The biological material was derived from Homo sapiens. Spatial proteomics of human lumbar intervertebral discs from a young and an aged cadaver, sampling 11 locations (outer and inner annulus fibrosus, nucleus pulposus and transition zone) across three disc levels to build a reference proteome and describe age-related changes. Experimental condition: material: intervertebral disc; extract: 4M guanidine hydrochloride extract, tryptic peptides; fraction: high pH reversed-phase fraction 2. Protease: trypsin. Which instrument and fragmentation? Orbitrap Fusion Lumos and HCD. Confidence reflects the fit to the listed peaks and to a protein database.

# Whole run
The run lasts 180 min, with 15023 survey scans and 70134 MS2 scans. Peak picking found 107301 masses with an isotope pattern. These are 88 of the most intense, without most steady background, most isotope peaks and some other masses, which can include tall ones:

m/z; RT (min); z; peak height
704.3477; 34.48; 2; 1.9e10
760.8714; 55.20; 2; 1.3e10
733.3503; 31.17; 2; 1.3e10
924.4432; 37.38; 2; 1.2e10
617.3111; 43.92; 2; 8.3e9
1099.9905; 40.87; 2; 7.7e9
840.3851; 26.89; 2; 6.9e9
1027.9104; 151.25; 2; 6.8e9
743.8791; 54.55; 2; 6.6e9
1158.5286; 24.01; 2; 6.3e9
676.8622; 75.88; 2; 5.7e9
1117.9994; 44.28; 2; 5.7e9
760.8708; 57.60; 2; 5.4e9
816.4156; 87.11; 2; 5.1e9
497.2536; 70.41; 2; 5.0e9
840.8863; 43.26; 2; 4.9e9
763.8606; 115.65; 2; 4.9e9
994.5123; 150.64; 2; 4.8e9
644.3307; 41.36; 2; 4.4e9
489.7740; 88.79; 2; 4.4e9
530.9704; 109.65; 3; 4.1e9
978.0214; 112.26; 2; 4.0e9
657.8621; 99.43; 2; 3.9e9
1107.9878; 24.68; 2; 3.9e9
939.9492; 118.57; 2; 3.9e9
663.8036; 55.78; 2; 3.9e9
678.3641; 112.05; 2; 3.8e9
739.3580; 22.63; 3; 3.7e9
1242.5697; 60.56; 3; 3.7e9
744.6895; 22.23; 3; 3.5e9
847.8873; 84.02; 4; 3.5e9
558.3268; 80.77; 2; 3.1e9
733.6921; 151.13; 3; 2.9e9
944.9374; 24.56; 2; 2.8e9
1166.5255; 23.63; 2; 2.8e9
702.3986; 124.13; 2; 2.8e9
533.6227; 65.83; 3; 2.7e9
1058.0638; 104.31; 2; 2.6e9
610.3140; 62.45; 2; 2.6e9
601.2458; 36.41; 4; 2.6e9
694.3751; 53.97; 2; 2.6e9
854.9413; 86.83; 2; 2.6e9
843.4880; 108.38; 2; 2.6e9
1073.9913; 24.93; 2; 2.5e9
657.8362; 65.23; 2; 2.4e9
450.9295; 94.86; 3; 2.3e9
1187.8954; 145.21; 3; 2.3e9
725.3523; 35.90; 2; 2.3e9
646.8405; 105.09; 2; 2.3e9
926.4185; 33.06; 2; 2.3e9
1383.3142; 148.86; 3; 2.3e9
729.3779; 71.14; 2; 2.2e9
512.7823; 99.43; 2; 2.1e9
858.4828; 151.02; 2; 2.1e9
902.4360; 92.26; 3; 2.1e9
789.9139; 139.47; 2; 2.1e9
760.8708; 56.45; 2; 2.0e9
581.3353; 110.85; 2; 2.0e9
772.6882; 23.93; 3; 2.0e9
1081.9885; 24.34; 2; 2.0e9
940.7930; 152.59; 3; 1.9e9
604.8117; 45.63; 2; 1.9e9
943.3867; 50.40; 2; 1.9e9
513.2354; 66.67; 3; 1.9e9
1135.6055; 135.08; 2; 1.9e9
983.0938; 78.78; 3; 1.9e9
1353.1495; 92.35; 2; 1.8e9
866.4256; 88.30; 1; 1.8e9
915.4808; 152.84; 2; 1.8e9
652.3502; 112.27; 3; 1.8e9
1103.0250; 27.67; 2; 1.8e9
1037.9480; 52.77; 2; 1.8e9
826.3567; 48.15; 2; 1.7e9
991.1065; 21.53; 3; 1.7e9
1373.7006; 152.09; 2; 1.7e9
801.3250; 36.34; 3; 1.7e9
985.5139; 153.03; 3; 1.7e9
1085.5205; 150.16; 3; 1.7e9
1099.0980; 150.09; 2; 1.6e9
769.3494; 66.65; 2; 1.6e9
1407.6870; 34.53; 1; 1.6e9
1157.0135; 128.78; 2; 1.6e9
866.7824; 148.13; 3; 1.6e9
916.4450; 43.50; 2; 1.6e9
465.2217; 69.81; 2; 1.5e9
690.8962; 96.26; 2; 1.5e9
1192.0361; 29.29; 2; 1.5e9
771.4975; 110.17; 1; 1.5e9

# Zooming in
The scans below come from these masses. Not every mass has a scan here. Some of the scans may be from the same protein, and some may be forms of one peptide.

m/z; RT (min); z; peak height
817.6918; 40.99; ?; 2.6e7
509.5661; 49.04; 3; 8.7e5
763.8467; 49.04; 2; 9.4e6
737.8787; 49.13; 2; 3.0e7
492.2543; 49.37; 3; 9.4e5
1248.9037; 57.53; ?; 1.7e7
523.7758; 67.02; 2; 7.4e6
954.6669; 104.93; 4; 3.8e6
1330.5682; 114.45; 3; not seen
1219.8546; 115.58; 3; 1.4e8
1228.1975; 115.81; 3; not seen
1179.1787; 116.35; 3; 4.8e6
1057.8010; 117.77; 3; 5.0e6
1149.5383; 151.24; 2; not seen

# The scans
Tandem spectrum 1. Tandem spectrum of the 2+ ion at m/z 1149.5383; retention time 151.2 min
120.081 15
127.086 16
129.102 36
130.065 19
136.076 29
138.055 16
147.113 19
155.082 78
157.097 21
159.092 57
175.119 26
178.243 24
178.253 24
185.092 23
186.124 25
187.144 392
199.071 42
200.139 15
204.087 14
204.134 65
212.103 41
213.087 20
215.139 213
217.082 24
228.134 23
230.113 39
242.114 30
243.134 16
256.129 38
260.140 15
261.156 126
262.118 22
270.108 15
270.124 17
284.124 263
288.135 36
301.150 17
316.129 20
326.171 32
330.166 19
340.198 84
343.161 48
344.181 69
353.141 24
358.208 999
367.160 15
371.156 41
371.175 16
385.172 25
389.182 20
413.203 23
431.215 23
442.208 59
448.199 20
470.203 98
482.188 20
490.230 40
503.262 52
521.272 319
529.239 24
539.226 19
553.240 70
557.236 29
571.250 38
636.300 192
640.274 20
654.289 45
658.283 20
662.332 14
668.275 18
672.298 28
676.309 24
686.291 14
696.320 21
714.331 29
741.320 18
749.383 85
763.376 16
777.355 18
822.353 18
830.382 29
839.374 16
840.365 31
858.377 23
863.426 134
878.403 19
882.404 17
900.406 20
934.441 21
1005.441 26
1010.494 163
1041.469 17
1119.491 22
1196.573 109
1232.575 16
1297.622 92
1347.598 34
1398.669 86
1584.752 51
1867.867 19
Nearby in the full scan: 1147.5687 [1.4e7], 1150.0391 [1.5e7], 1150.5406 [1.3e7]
Call: TLESPGEWTTWFNIDYPGGK, 0.99
Protein: Cartilage intermediate layer protein 1 (CILP, O75339)
What each peak is: y4 at 358.208, a2 at 187.144, y5 at 521.272, internal-PGE at 284.124, b2 at 215.139, y6 at 636.300, y9 at 1010.494, y8 at 863.426, y3 at 261.156, y10 at 1196.573, internal-PGEW at 470.203, y11 at 1297.622, y12 at 1398.669, y7 at 749.383, y4-H2O at 340.198, internal-PG at 155.082, b3 at 344.181, y2 at 204.134, immonium W at 159.092, y13 at 1584.752, internal-NID at 343.161, internal-ES-H2O at 199.071, internal-ESPG at 371.156, internal-PGG at 212.103, internal-FNID at 490.230, internal-PGEWT at 571.250, y1-H2O at 129.102, internal-WT at 288.135, b3-H2O at 326.171, internal-SPG at 242.114, immonium Y at 136.076, b7 at 714.331, internal-PGEWTT at 672.298, y2-H2O at 186.124, internal-ES at 217.082, b4 at 431.215, b4-H2O at 413.203, internal-SP at 185.092, internal-NI at 228.134, internal-FN at 262.118, y16^2 at 934.441, b7-H2O at 696.320, internal-SP-CO at 157.097, internal-WTT at 389.182, internal-EW at 316.129, internal-WFN at 448.199, b8 at 900.406, y1 at 147.113, y16 at 1867.867, internal-LES at 330.166, internal-WT-H2O at 270.124, b8-H2O at 882.404, internal-PG-CO at 127.086, internal-LE at 243.134, internal-WT-CO at 260.140, immonium F at 120.081, internal-NI-CO at 200.139

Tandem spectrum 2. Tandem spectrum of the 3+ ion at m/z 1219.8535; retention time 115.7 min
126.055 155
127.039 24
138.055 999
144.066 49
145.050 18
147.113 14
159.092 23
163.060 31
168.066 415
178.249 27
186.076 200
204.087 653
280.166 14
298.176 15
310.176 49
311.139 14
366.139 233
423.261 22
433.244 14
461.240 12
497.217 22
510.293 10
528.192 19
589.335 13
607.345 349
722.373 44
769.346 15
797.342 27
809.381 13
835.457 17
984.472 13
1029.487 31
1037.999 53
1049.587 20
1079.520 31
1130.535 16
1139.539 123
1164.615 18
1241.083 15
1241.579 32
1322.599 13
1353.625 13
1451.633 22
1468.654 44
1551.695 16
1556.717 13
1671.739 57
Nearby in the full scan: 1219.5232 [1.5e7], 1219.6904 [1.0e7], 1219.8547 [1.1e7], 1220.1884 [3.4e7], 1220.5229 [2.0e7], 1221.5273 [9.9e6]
Call: YFWYHN[Glycan:HexNAc3Hex6]DTLLDPSLYK isolated at M+1, 0.90
Protein: Cartilage intermediate layer protein 1 (CILP, O75339)
What each peak is: oxonium HexNAc fragment at 138.055, oxonium HexNAc at 204.087, oxonium HexNAc-2H2O at 168.066, y5 at 607.345, oxonium HexHexNAc at 366.139, oxonium HexNAc-H2O at 186.076, Y1^2 at 1139.539, Y0^2 at 1037.999, oxonium HexNAc fragment at 144.066, y2 at 310.176, b11 at 1468.654, y6 at 722.373, Y2^2 isotope at 1241.579, b5 at 797.342, immonium W at 159.092, y3 at 423.261, b3 at 497.217, b11-NH3 at 1451.633, y9 at 1049.587, oxonium Hex2HexNAc at 528.192, y10 at 1164.615, y7 at 835.457, a5 at 769.346, internal-PSL at 298.176, Y2^2 at 1241.083, b2 at 311.139, internal-PSL-H2O at 280.166, y1 at 147.113, b10 at 1353.625, y5-H2O at 589.335, internal-PSLY at 461.240, y4 at 510.293

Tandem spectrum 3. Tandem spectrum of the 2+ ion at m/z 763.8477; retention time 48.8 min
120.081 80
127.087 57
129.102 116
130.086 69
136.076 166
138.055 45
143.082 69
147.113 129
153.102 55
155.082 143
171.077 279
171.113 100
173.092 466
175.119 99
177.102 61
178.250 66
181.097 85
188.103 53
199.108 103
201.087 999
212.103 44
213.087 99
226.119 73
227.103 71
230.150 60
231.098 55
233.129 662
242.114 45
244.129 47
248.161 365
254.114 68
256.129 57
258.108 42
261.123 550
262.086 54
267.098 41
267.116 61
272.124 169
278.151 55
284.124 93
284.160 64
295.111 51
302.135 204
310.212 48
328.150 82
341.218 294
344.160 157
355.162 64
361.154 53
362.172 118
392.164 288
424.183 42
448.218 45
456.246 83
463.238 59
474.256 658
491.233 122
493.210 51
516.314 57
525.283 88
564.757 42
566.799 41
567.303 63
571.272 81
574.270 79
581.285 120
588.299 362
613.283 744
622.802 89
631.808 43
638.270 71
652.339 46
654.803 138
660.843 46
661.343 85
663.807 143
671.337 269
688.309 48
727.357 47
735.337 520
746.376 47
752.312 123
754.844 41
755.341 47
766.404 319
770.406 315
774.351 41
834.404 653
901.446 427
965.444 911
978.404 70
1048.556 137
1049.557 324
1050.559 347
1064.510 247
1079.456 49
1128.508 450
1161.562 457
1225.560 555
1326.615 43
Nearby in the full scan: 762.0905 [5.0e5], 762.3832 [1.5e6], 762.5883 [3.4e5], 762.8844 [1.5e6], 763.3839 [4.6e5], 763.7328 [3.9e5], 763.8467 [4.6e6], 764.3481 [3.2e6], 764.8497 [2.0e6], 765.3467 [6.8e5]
Call: AETPYMVM[Oxidation]NPETK, 0.99
Protein: Cartilage intermediate layer protein 1 (CILP, O75339)
What each peak is: b2 at 201.087, y8 at 965.444, y10^2 at 613.283, internal-PY-CO at 233.129, y4 at 474.256, y7 at 834.404, y10 at 1225.560, internal-PY at 261.123, y6 at 735.337, a2 at 173.092, y10-CH4SO at 1161.562, y9 at 1128.508, y8-CH4SO at 901.446, y2 at 248.161, y5 at 588.299, y7-CH4SO at 770.406, internal-PYM at 392.164, y6-CH4SO at 671.337, y9-CH4SO at 1064.510, b3 at 302.135, immonium Y at 136.076, internal-TPY-H2O at 344.160, y11^2 at 663.807, y11-H2O^2 at 654.803, y1 at 147.113, internal-PYMVM[Oxidation]N at 752.312, internal-PYMV at 491.233, y10-CH4SO^2 at 581.285, internal-TPY at 362.172, y1-H2O at 129.102, internal-TP at 199.108, internal-TP-CO at 171.113, internal-ET-H2O at 213.087, b3-H2O at 284.124, internal-TP-H2O at 181.097, y4-H2O at 456.246, internal-ETP at 328.150, y5-NH3 at 571.272, internal-PE at 227.103, internal-PYMVM[Oxidation] at 638.270, y1-NH3 at 130.086, internal-YM-CO at 267.116, y2-H2O at 230.150, internal-ET at 231.098, internal-M[Oxidation]N at 262.086, internal-VM[Oxidation]N at 361.154, internal-YM at 295.111, internal-TPYM at 493.210, p-NH3^2 at 755.341, internal-NP at 212.103, y11-CH4SO^2 at 631.808, y11 at 1326.615, y9^2 at 564.757, p-H2O^2 at 754.844, b7-H2O at 774.351

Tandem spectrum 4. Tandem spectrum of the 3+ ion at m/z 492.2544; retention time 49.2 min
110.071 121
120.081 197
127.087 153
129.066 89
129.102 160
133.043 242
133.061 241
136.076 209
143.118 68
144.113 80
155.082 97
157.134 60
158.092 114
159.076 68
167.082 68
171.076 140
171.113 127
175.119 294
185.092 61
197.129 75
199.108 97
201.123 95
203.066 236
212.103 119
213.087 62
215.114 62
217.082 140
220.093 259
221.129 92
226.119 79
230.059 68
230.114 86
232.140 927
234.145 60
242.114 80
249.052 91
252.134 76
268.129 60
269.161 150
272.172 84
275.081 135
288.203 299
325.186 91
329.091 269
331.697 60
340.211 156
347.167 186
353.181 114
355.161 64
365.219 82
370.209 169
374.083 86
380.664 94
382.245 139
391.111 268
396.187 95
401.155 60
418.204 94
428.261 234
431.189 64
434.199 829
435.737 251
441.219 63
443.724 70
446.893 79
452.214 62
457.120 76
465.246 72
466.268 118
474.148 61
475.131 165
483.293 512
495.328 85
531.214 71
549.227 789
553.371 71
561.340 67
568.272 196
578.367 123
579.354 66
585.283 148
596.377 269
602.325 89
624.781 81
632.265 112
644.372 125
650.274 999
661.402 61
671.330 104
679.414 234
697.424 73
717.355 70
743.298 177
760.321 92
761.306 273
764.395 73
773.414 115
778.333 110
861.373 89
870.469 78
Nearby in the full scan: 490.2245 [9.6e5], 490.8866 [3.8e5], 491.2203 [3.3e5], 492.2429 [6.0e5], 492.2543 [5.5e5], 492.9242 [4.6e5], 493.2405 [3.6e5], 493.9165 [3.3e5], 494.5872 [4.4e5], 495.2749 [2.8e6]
Call: [Carbamyl]-TPKLLTQTDSDGR, 0.70; else TPK[Carbamyl]LLTQTDSDGR, 0.15
Same sequence; the site is what is uncertain.
Protein: Cartilage intermediate layer protein 1 (CILP, O75339)
What each peak is (first sequence): y6 at 650.274, y2 at 232.140, y4 at 434.199, y5 at 549.227, b4 at 483.293, y1 at 175.119, y7-NH3 at 761.306, b5 at 596.377, internal-DS at 203.066, b6-H2O at 679.414, y3 at 347.167, b3 at 370.209, b6-H2O^2 at 340.211, internal-TD at 217.082, b5-H2O at 578.367, internal-TQ-H2O at 212.103, b4-NH3 at 466.268, y1-NH3 at 158.092, b3-NH3 at 353.181, y6-H2O at 632.265, y7 at 778.333, y7-H2O^2 at 380.664, y7-H2O at 760.321, y8-H2O at 861.373, internal-TQ at 230.114, b2 at 242.114, b6 at 697.424, y5-H2O at 531.214, internal-PKLLT at 553.371, b5-NH3 at 579.354, y8-H2O^2 at 431.189, y2-NH3 at 215.114

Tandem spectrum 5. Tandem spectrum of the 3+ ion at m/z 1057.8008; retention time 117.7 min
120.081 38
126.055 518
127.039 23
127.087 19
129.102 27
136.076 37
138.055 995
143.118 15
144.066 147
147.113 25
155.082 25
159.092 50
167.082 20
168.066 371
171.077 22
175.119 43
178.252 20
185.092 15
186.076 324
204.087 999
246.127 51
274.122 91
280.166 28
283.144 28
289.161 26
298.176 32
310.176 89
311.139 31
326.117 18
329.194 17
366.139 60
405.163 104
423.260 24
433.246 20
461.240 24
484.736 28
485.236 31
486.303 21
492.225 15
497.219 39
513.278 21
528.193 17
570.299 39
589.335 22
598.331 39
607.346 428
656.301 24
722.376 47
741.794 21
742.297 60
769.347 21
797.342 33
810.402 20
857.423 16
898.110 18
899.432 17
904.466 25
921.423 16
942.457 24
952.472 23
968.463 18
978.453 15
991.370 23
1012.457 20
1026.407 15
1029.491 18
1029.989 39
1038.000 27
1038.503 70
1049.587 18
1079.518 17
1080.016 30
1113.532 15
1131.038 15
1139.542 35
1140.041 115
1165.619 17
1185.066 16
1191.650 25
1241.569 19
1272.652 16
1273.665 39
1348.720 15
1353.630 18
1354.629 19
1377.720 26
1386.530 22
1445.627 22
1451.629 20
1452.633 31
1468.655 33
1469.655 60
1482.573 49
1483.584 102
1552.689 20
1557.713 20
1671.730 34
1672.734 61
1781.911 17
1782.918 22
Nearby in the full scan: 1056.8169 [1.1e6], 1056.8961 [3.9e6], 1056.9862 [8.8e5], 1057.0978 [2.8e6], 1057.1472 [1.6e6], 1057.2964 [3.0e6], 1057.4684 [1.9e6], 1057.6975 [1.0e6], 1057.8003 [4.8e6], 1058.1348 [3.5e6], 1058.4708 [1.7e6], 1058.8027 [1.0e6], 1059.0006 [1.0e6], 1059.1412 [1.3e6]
Call: YFWYHN[Glycan:HexNAc3Hex3]DTLLDPSLYK isolated at M+1, 0.90
Protein: Cartilage intermediate layer protein 1 (CILP, O75339)
What each peak is: oxonium HexNAc at 204.087, oxonium HexNAc fragment at 138.055, y5 at 607.346, oxonium HexNAc-2H2O at 168.066, oxonium HexNAc-H2O at 186.076, oxonium HexNAc fragment at 144.066, Y1^2 isotope at 1140.041, y2 at 310.176, Y0^2 isotope at 1038.503, oxonium HexHexNAc at 366.139, b11 isotope at 1469.655, immonium W at 159.092, y6 at 722.376, b3 at 497.219, immonium F at 120.081, immonium Y at 136.076, Y1^2 at 1139.542, b5 at 797.342, b11 at 1468.655, internal-PSL at 298.176, b11-NH3 isotope at 1452.633, b2 at 311.139, a2 at 283.144, internal-PSL-H2O at 280.166, Y0^2 at 1038.000, y1-H2O at 129.102, y1 at 147.113, internal-PSLY at 461.240, y3 at 423.260, y5-H2O at 589.335, a5 at 769.347, b11-NH3 at 1451.629, internal-PS-H2O at 167.082, b10 isotope at 1354.629, b10 at 1353.630, y9 at 1049.587, oxonium Hex2HexNAc at 528.193, b7 at 1026.407, internal-PS at 185.092

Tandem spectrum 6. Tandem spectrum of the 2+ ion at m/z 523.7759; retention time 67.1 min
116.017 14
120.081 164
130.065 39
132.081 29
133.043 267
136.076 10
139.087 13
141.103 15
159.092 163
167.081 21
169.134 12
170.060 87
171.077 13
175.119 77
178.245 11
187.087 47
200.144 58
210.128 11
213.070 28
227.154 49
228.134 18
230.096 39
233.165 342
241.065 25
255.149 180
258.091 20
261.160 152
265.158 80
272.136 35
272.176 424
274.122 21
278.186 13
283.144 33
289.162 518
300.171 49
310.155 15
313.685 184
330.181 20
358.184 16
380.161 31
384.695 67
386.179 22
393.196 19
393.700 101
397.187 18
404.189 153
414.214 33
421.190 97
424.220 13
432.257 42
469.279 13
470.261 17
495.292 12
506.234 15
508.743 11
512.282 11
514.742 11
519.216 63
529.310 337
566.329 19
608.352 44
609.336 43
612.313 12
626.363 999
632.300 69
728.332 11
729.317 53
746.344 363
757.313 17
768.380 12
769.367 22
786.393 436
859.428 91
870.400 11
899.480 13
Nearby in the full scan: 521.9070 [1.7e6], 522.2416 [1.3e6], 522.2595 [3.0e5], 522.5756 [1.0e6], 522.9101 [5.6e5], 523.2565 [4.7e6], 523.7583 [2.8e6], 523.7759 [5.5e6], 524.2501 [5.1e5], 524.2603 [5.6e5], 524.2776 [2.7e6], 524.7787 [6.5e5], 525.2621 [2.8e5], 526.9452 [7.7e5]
Call: FLC[Carbamidomethyl]PPGSLR, 0.99
Protein: Cartilage intermediate layer protein 1 (CILP, O75339)
What each peak is: y6 at 626.363, y7 at 786.393, a2 at 233.165, y5 at 529.310, immonium C(cam) at 133.043, y6^2 at 313.685, immonium F at 120.081, b2 at 261.160, y7^2 at 393.700, b3 at 421.190, y5^2 at 265.158, y1 at 175.119, y7-H2O^2 at 384.695, y6-H2O at 608.352, y6-NH3 at 609.336, y4 at 432.257, internal-C[Carbamidomethyl]P-CO at 230.096, y7-NH3 at 769.367, internal-LC[Carbamidomethyl] at 274.122, internal-C[Carbamidomethyl]P at 258.091, a3 at 393.196, y8 at 899.480, y7-H2O at 768.380, y5-NH3 at 512.282

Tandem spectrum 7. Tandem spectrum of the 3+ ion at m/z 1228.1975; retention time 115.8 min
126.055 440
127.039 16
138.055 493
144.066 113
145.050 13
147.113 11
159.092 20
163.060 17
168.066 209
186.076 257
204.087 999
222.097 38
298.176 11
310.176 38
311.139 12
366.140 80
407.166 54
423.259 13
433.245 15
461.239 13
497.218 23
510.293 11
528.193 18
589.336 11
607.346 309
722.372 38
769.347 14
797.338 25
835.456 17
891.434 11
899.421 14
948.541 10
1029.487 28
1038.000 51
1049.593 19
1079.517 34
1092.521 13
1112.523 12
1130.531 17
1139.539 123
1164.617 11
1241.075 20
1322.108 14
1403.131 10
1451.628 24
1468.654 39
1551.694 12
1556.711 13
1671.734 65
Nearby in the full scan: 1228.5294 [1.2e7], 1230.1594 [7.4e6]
Call: YFWYHNDTLLDPSLYK carrying about 1607 Da of N-glycan of unsettled composition, taking the precursor as the M+1 isotope peak, 0.90
Protein: Cartilage intermediate layer protein 1 (CILP, O75339)
What each peak is: oxonium HexNAc at 204.087, oxonium HexNAc fragment at 138.055, y5 at 607.346, oxonium HexNAc-H2O at 186.076, oxonium HexNAc-2H2O at 168.066, Y1^2 at 1139.539, oxonium HexNAc fragment at 144.066, oxonium HexHexNAc at 366.140, Y0^2 at 1038.000, b11 at 1468.654, y6 at 722.372, y2 at 310.176, b5 at 797.338, b11-NH3 at 1451.628, b3 at 497.218, Y2^2 at 1241.075, immonium W at 159.092, y9 at 1049.593, oxonium Hex2HexNAc at 528.193, y7 at 835.456, Y3^2 at 1322.108, a5 at 769.347, internal-PSLY at 461.239, y3 at 423.259, b2 at 311.139, internal-PSL at 298.176, y5-H2O at 589.336, y4 at 510.293, y10 at 1164.617, y1 at 147.113, y8 at 948.541, Y4^2 at 1403.131

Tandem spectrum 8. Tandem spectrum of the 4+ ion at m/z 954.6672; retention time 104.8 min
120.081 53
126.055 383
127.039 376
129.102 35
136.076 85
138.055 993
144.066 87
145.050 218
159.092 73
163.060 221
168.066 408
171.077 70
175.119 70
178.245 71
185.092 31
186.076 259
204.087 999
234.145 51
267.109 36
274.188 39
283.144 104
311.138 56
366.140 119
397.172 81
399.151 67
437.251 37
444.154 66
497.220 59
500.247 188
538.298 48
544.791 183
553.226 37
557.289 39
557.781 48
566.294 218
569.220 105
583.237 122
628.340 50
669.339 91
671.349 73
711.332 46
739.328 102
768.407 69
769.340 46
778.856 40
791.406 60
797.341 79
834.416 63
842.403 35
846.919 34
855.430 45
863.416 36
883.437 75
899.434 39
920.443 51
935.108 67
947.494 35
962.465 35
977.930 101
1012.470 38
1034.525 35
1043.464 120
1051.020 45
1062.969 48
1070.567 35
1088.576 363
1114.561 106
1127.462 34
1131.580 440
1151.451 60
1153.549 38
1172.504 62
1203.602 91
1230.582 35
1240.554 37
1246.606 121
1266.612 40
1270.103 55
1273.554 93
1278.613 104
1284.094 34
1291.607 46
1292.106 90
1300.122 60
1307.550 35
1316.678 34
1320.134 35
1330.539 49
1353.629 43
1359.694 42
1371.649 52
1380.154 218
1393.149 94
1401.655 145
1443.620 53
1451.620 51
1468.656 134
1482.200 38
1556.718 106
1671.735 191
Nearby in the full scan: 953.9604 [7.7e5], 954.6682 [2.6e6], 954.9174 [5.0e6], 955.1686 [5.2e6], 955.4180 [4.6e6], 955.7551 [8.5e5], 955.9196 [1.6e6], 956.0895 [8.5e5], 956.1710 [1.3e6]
Call: YFWYHNDTLLDPSLYKHESK, glycosylated (about 1257 Da of glycan, composition uncertain), taking the precursor as the M+2 isotope peak, 0.90
Protein: Cartilage intermediate layer protein 1 (CILP, O75339)
What each peak is: oxonium HexNAc at 204.087, oxonium HexNAc fragment at 138.055, oxonium HexNAc-2H2O at 168.066, y9 at 1088.576, oxonium HexNAc-H2O at 186.076, Y1^2 at 1380.154, y4 at 500.247, y9^2 at 544.791, b11 at 1468.656, oxonium HexHexNAc at 366.140, a2 at 283.144, Y0^2 at 1278.613, y10 at 1203.602, oxonium HexNAc fragment at 144.066, immonium Y at 136.076, b5 at 797.341, immonium W at 159.092, y6 at 791.406, b3 at 497.220, b2 at 311.138, immonium F at 120.081, b11-NH3 at 1451.620, y2 at 234.145, Y1^3 at 920.443, y5 at 628.340, b10 at 1353.629, b9 at 1240.554, internal-HE at 267.109, y1-H2O at 129.102, y9-H2O at 1070.567, b8 at 1127.462, y11 at 1316.678, internal-PS at 185.092

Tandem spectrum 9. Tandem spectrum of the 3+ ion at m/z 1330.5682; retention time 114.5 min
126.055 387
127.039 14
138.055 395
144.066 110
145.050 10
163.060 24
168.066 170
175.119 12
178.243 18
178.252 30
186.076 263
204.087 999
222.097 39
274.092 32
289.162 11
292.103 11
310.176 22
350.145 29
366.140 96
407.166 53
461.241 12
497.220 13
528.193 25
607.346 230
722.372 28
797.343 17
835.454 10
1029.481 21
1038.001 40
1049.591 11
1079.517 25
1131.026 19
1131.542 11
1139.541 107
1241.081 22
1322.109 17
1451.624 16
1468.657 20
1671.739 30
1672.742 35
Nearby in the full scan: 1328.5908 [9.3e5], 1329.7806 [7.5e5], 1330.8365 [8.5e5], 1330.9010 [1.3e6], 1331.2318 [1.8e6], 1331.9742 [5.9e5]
Call: YFWYHN[Glycan:HexNAc4Hex5NeuAc1]DTLLDPSLYK isolated at M+1, 0.90
Protein: Cartilage intermediate layer protein 1 (CILP, O75339)
What each peak is: oxonium HexNAc at 204.087, oxonium HexNAc fragment at 138.055, oxonium HexNAc-H2O at 186.076, y5 at 607.346, oxonium HexNAc-2H2O at 168.066, oxonium HexNAc fragment at 144.066, Y1^2 at 1139.541, oxonium HexHexNAc at 366.140, Y0^2 at 1038.001, oxonium NeuAc-H2O at 274.092, y6 at 722.372, oxonium Hex2HexNAc at 528.193, Y2^2 at 1241.081, y2 at 310.176, b11 at 1468.657, Y3^2 at 1322.109, b5 at 797.343, b11-NH3 at 1451.624, b3 at 497.220, internal-PSLY at 461.241, oxonium NeuAc at 292.103, y9 at 1049.591, y7 at 835.454

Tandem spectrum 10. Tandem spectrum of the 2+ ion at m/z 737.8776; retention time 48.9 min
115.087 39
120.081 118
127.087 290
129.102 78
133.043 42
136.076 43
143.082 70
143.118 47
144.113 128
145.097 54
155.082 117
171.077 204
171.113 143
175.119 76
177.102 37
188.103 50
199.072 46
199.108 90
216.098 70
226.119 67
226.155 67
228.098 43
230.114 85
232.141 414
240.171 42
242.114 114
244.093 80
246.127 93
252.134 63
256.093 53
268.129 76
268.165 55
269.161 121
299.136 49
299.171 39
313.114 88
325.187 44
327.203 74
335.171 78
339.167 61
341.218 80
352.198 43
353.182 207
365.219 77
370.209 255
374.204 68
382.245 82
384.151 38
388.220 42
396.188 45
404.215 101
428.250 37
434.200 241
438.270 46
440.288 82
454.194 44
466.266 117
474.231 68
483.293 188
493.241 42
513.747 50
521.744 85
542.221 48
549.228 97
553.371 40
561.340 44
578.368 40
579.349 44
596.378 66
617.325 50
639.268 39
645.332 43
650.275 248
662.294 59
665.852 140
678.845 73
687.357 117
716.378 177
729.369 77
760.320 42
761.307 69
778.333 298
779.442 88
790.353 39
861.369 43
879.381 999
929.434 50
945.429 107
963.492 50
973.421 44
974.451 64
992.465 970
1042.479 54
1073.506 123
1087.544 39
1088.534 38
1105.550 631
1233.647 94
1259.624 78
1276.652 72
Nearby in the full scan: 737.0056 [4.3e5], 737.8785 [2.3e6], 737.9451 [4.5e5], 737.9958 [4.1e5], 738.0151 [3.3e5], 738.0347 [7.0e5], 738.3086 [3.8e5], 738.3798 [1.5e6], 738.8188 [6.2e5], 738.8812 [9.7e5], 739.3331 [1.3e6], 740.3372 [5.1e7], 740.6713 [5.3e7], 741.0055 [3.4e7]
Call: [Carbamyl]-TPKLLTQTDSDGR, 0.55; else TPK[Carbamyl]LLTQTDSDGR, 0.35
Same sequence; the site is what is uncertain.
Protein: Cartilage intermediate layer protein 1 (CILP, O75339)
What each peak is (first sequence): y8 at 879.381, y9 at 992.465, y10 at 1105.550, y2 at 232.141, y7 at 778.333, b3 at 370.209, y6 at 650.275, y4 at 434.200, b3-NH3 at 353.182, b4 at 483.293, y12^2 at 665.852, b4-NH3 at 466.266, b2 at 242.114, y5 at 549.228, y11 at 1233.647, internal-TQ at 230.114, p-NH3^2 at 729.369, y1 at 175.119, y7-NH3 at 761.307, internal-PK at 226.155, b5 at 596.378, y9-H2O at 974.451, y11^2 at 617.325, b5-NH3 at 579.349, b3-H2O at 352.198, y8-H2O at 861.369, y7-H2O at 760.320, b5-H2O at 578.368, internal-PKLLT at 553.371, y10-H2O at 1087.544

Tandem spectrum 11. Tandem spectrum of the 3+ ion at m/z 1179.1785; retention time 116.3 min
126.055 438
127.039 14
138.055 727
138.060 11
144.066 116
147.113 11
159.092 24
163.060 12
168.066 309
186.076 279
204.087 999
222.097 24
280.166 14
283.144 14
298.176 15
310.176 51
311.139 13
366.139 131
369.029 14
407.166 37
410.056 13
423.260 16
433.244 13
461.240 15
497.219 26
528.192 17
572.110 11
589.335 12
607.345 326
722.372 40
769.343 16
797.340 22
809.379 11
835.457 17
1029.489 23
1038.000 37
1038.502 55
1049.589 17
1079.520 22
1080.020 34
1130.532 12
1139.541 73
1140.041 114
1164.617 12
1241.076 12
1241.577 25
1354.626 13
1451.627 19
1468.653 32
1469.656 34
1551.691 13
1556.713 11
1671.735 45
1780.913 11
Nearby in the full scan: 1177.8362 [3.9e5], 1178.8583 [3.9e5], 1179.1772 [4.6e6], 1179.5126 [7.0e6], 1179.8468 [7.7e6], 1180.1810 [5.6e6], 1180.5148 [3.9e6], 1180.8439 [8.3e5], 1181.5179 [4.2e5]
Call: YFWYHN[Glycan:HexNAc4Hex4]DTLLDPSLYK, 0.90
Protein: Cartilage intermediate layer protein 1 (CILP, O75339)
What each peak is: oxonium HexNAc at 204.087, oxonium HexNAc fragment at 138.055, y5 at 607.345, oxonium HexNAc-2H2O at 168.066, oxonium HexNAc-H2O at 186.076, oxonium HexHexNAc at 366.139, oxonium HexNAc fragment at 144.066, Y1^2 isotope at 1140.041, Y1^2 at 1139.541, Y0^2 isotope at 1038.502, y2 at 310.176, y6 at 722.372, Y0^2 at 1038.000, b11 isotope at 1469.656, b11 at 1468.653, b3 at 497.219, Y2^2 isotope at 1241.577, immonium W at 159.092, b5 at 797.340, b11-NH3 at 1451.627, oxonium Hex2HexNAc at 528.192, y9 at 1049.589, y7 at 835.457, y3 at 423.260, a5 at 769.343, internal-PSLY at 461.240, internal-PSL at 298.176, internal-PSL-H2O at 280.166, a2 at 283.144, b2 at 311.139, y10 at 1164.617, y5-H2O at 589.335, Y2^2 at 1241.076, y1 at 147.113

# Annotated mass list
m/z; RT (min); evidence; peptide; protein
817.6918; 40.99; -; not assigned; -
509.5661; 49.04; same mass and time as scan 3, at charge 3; AETPYMVM[Oxidation]NPETK; CILP
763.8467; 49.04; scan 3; AETPYMVM[Oxidation]NPETK; CILP
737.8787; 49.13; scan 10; [Carbamyl]-TPKLLTQTDSDGR (site uncertain); CILP
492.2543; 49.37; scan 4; [Carbamyl]-TPKLLTQTDSDGR (site uncertain); CILP
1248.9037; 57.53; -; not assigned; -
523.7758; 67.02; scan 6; FLC[Carbamidomethyl]PPGSLR; CILP
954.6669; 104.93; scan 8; YFWYHNDTLLDPSLYKHESK carrying about 1257 Da of N-glycan of unsettled composition, taking the precursor as the M+2 isotope peak; CILP
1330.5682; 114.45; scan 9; YFWYHN[Glycan:HexNAc4Hex5NeuAc1]DTLLDPSLYK isolated at M+1; CILP
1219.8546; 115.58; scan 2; YFWYHN[Glycan:HexNAc3Hex6]DTLLDPSLYK isolated at M+1; CILP
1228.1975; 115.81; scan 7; YFWYHNDTLLDPSLYK with an N-glycan of about 1607 Da, composition not settled, taking the precursor as the M+1 isotope peak; CILP
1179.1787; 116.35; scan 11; YFWYHN[Glycan:HexNAc4Hex4]DTLLDPSLYK; CILP
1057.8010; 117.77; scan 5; YFWYHN[Glycan:HexNAc3Hex3]DTLLDPSLYK isolated at M+1; CILP
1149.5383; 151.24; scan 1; TLESPGEWTTWFNIDYPGGK; CILP

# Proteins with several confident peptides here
- Scans 1, 2, 3, 4, 5, 6, 7, 8, 9, 10 and 11: 6 peptides of Cartilage intermediate layer protein 1 (CILP, O75339). These scans cover residues 49-68, 137-145, 249-261, 306-318 and 341-360 of its 1184 residues.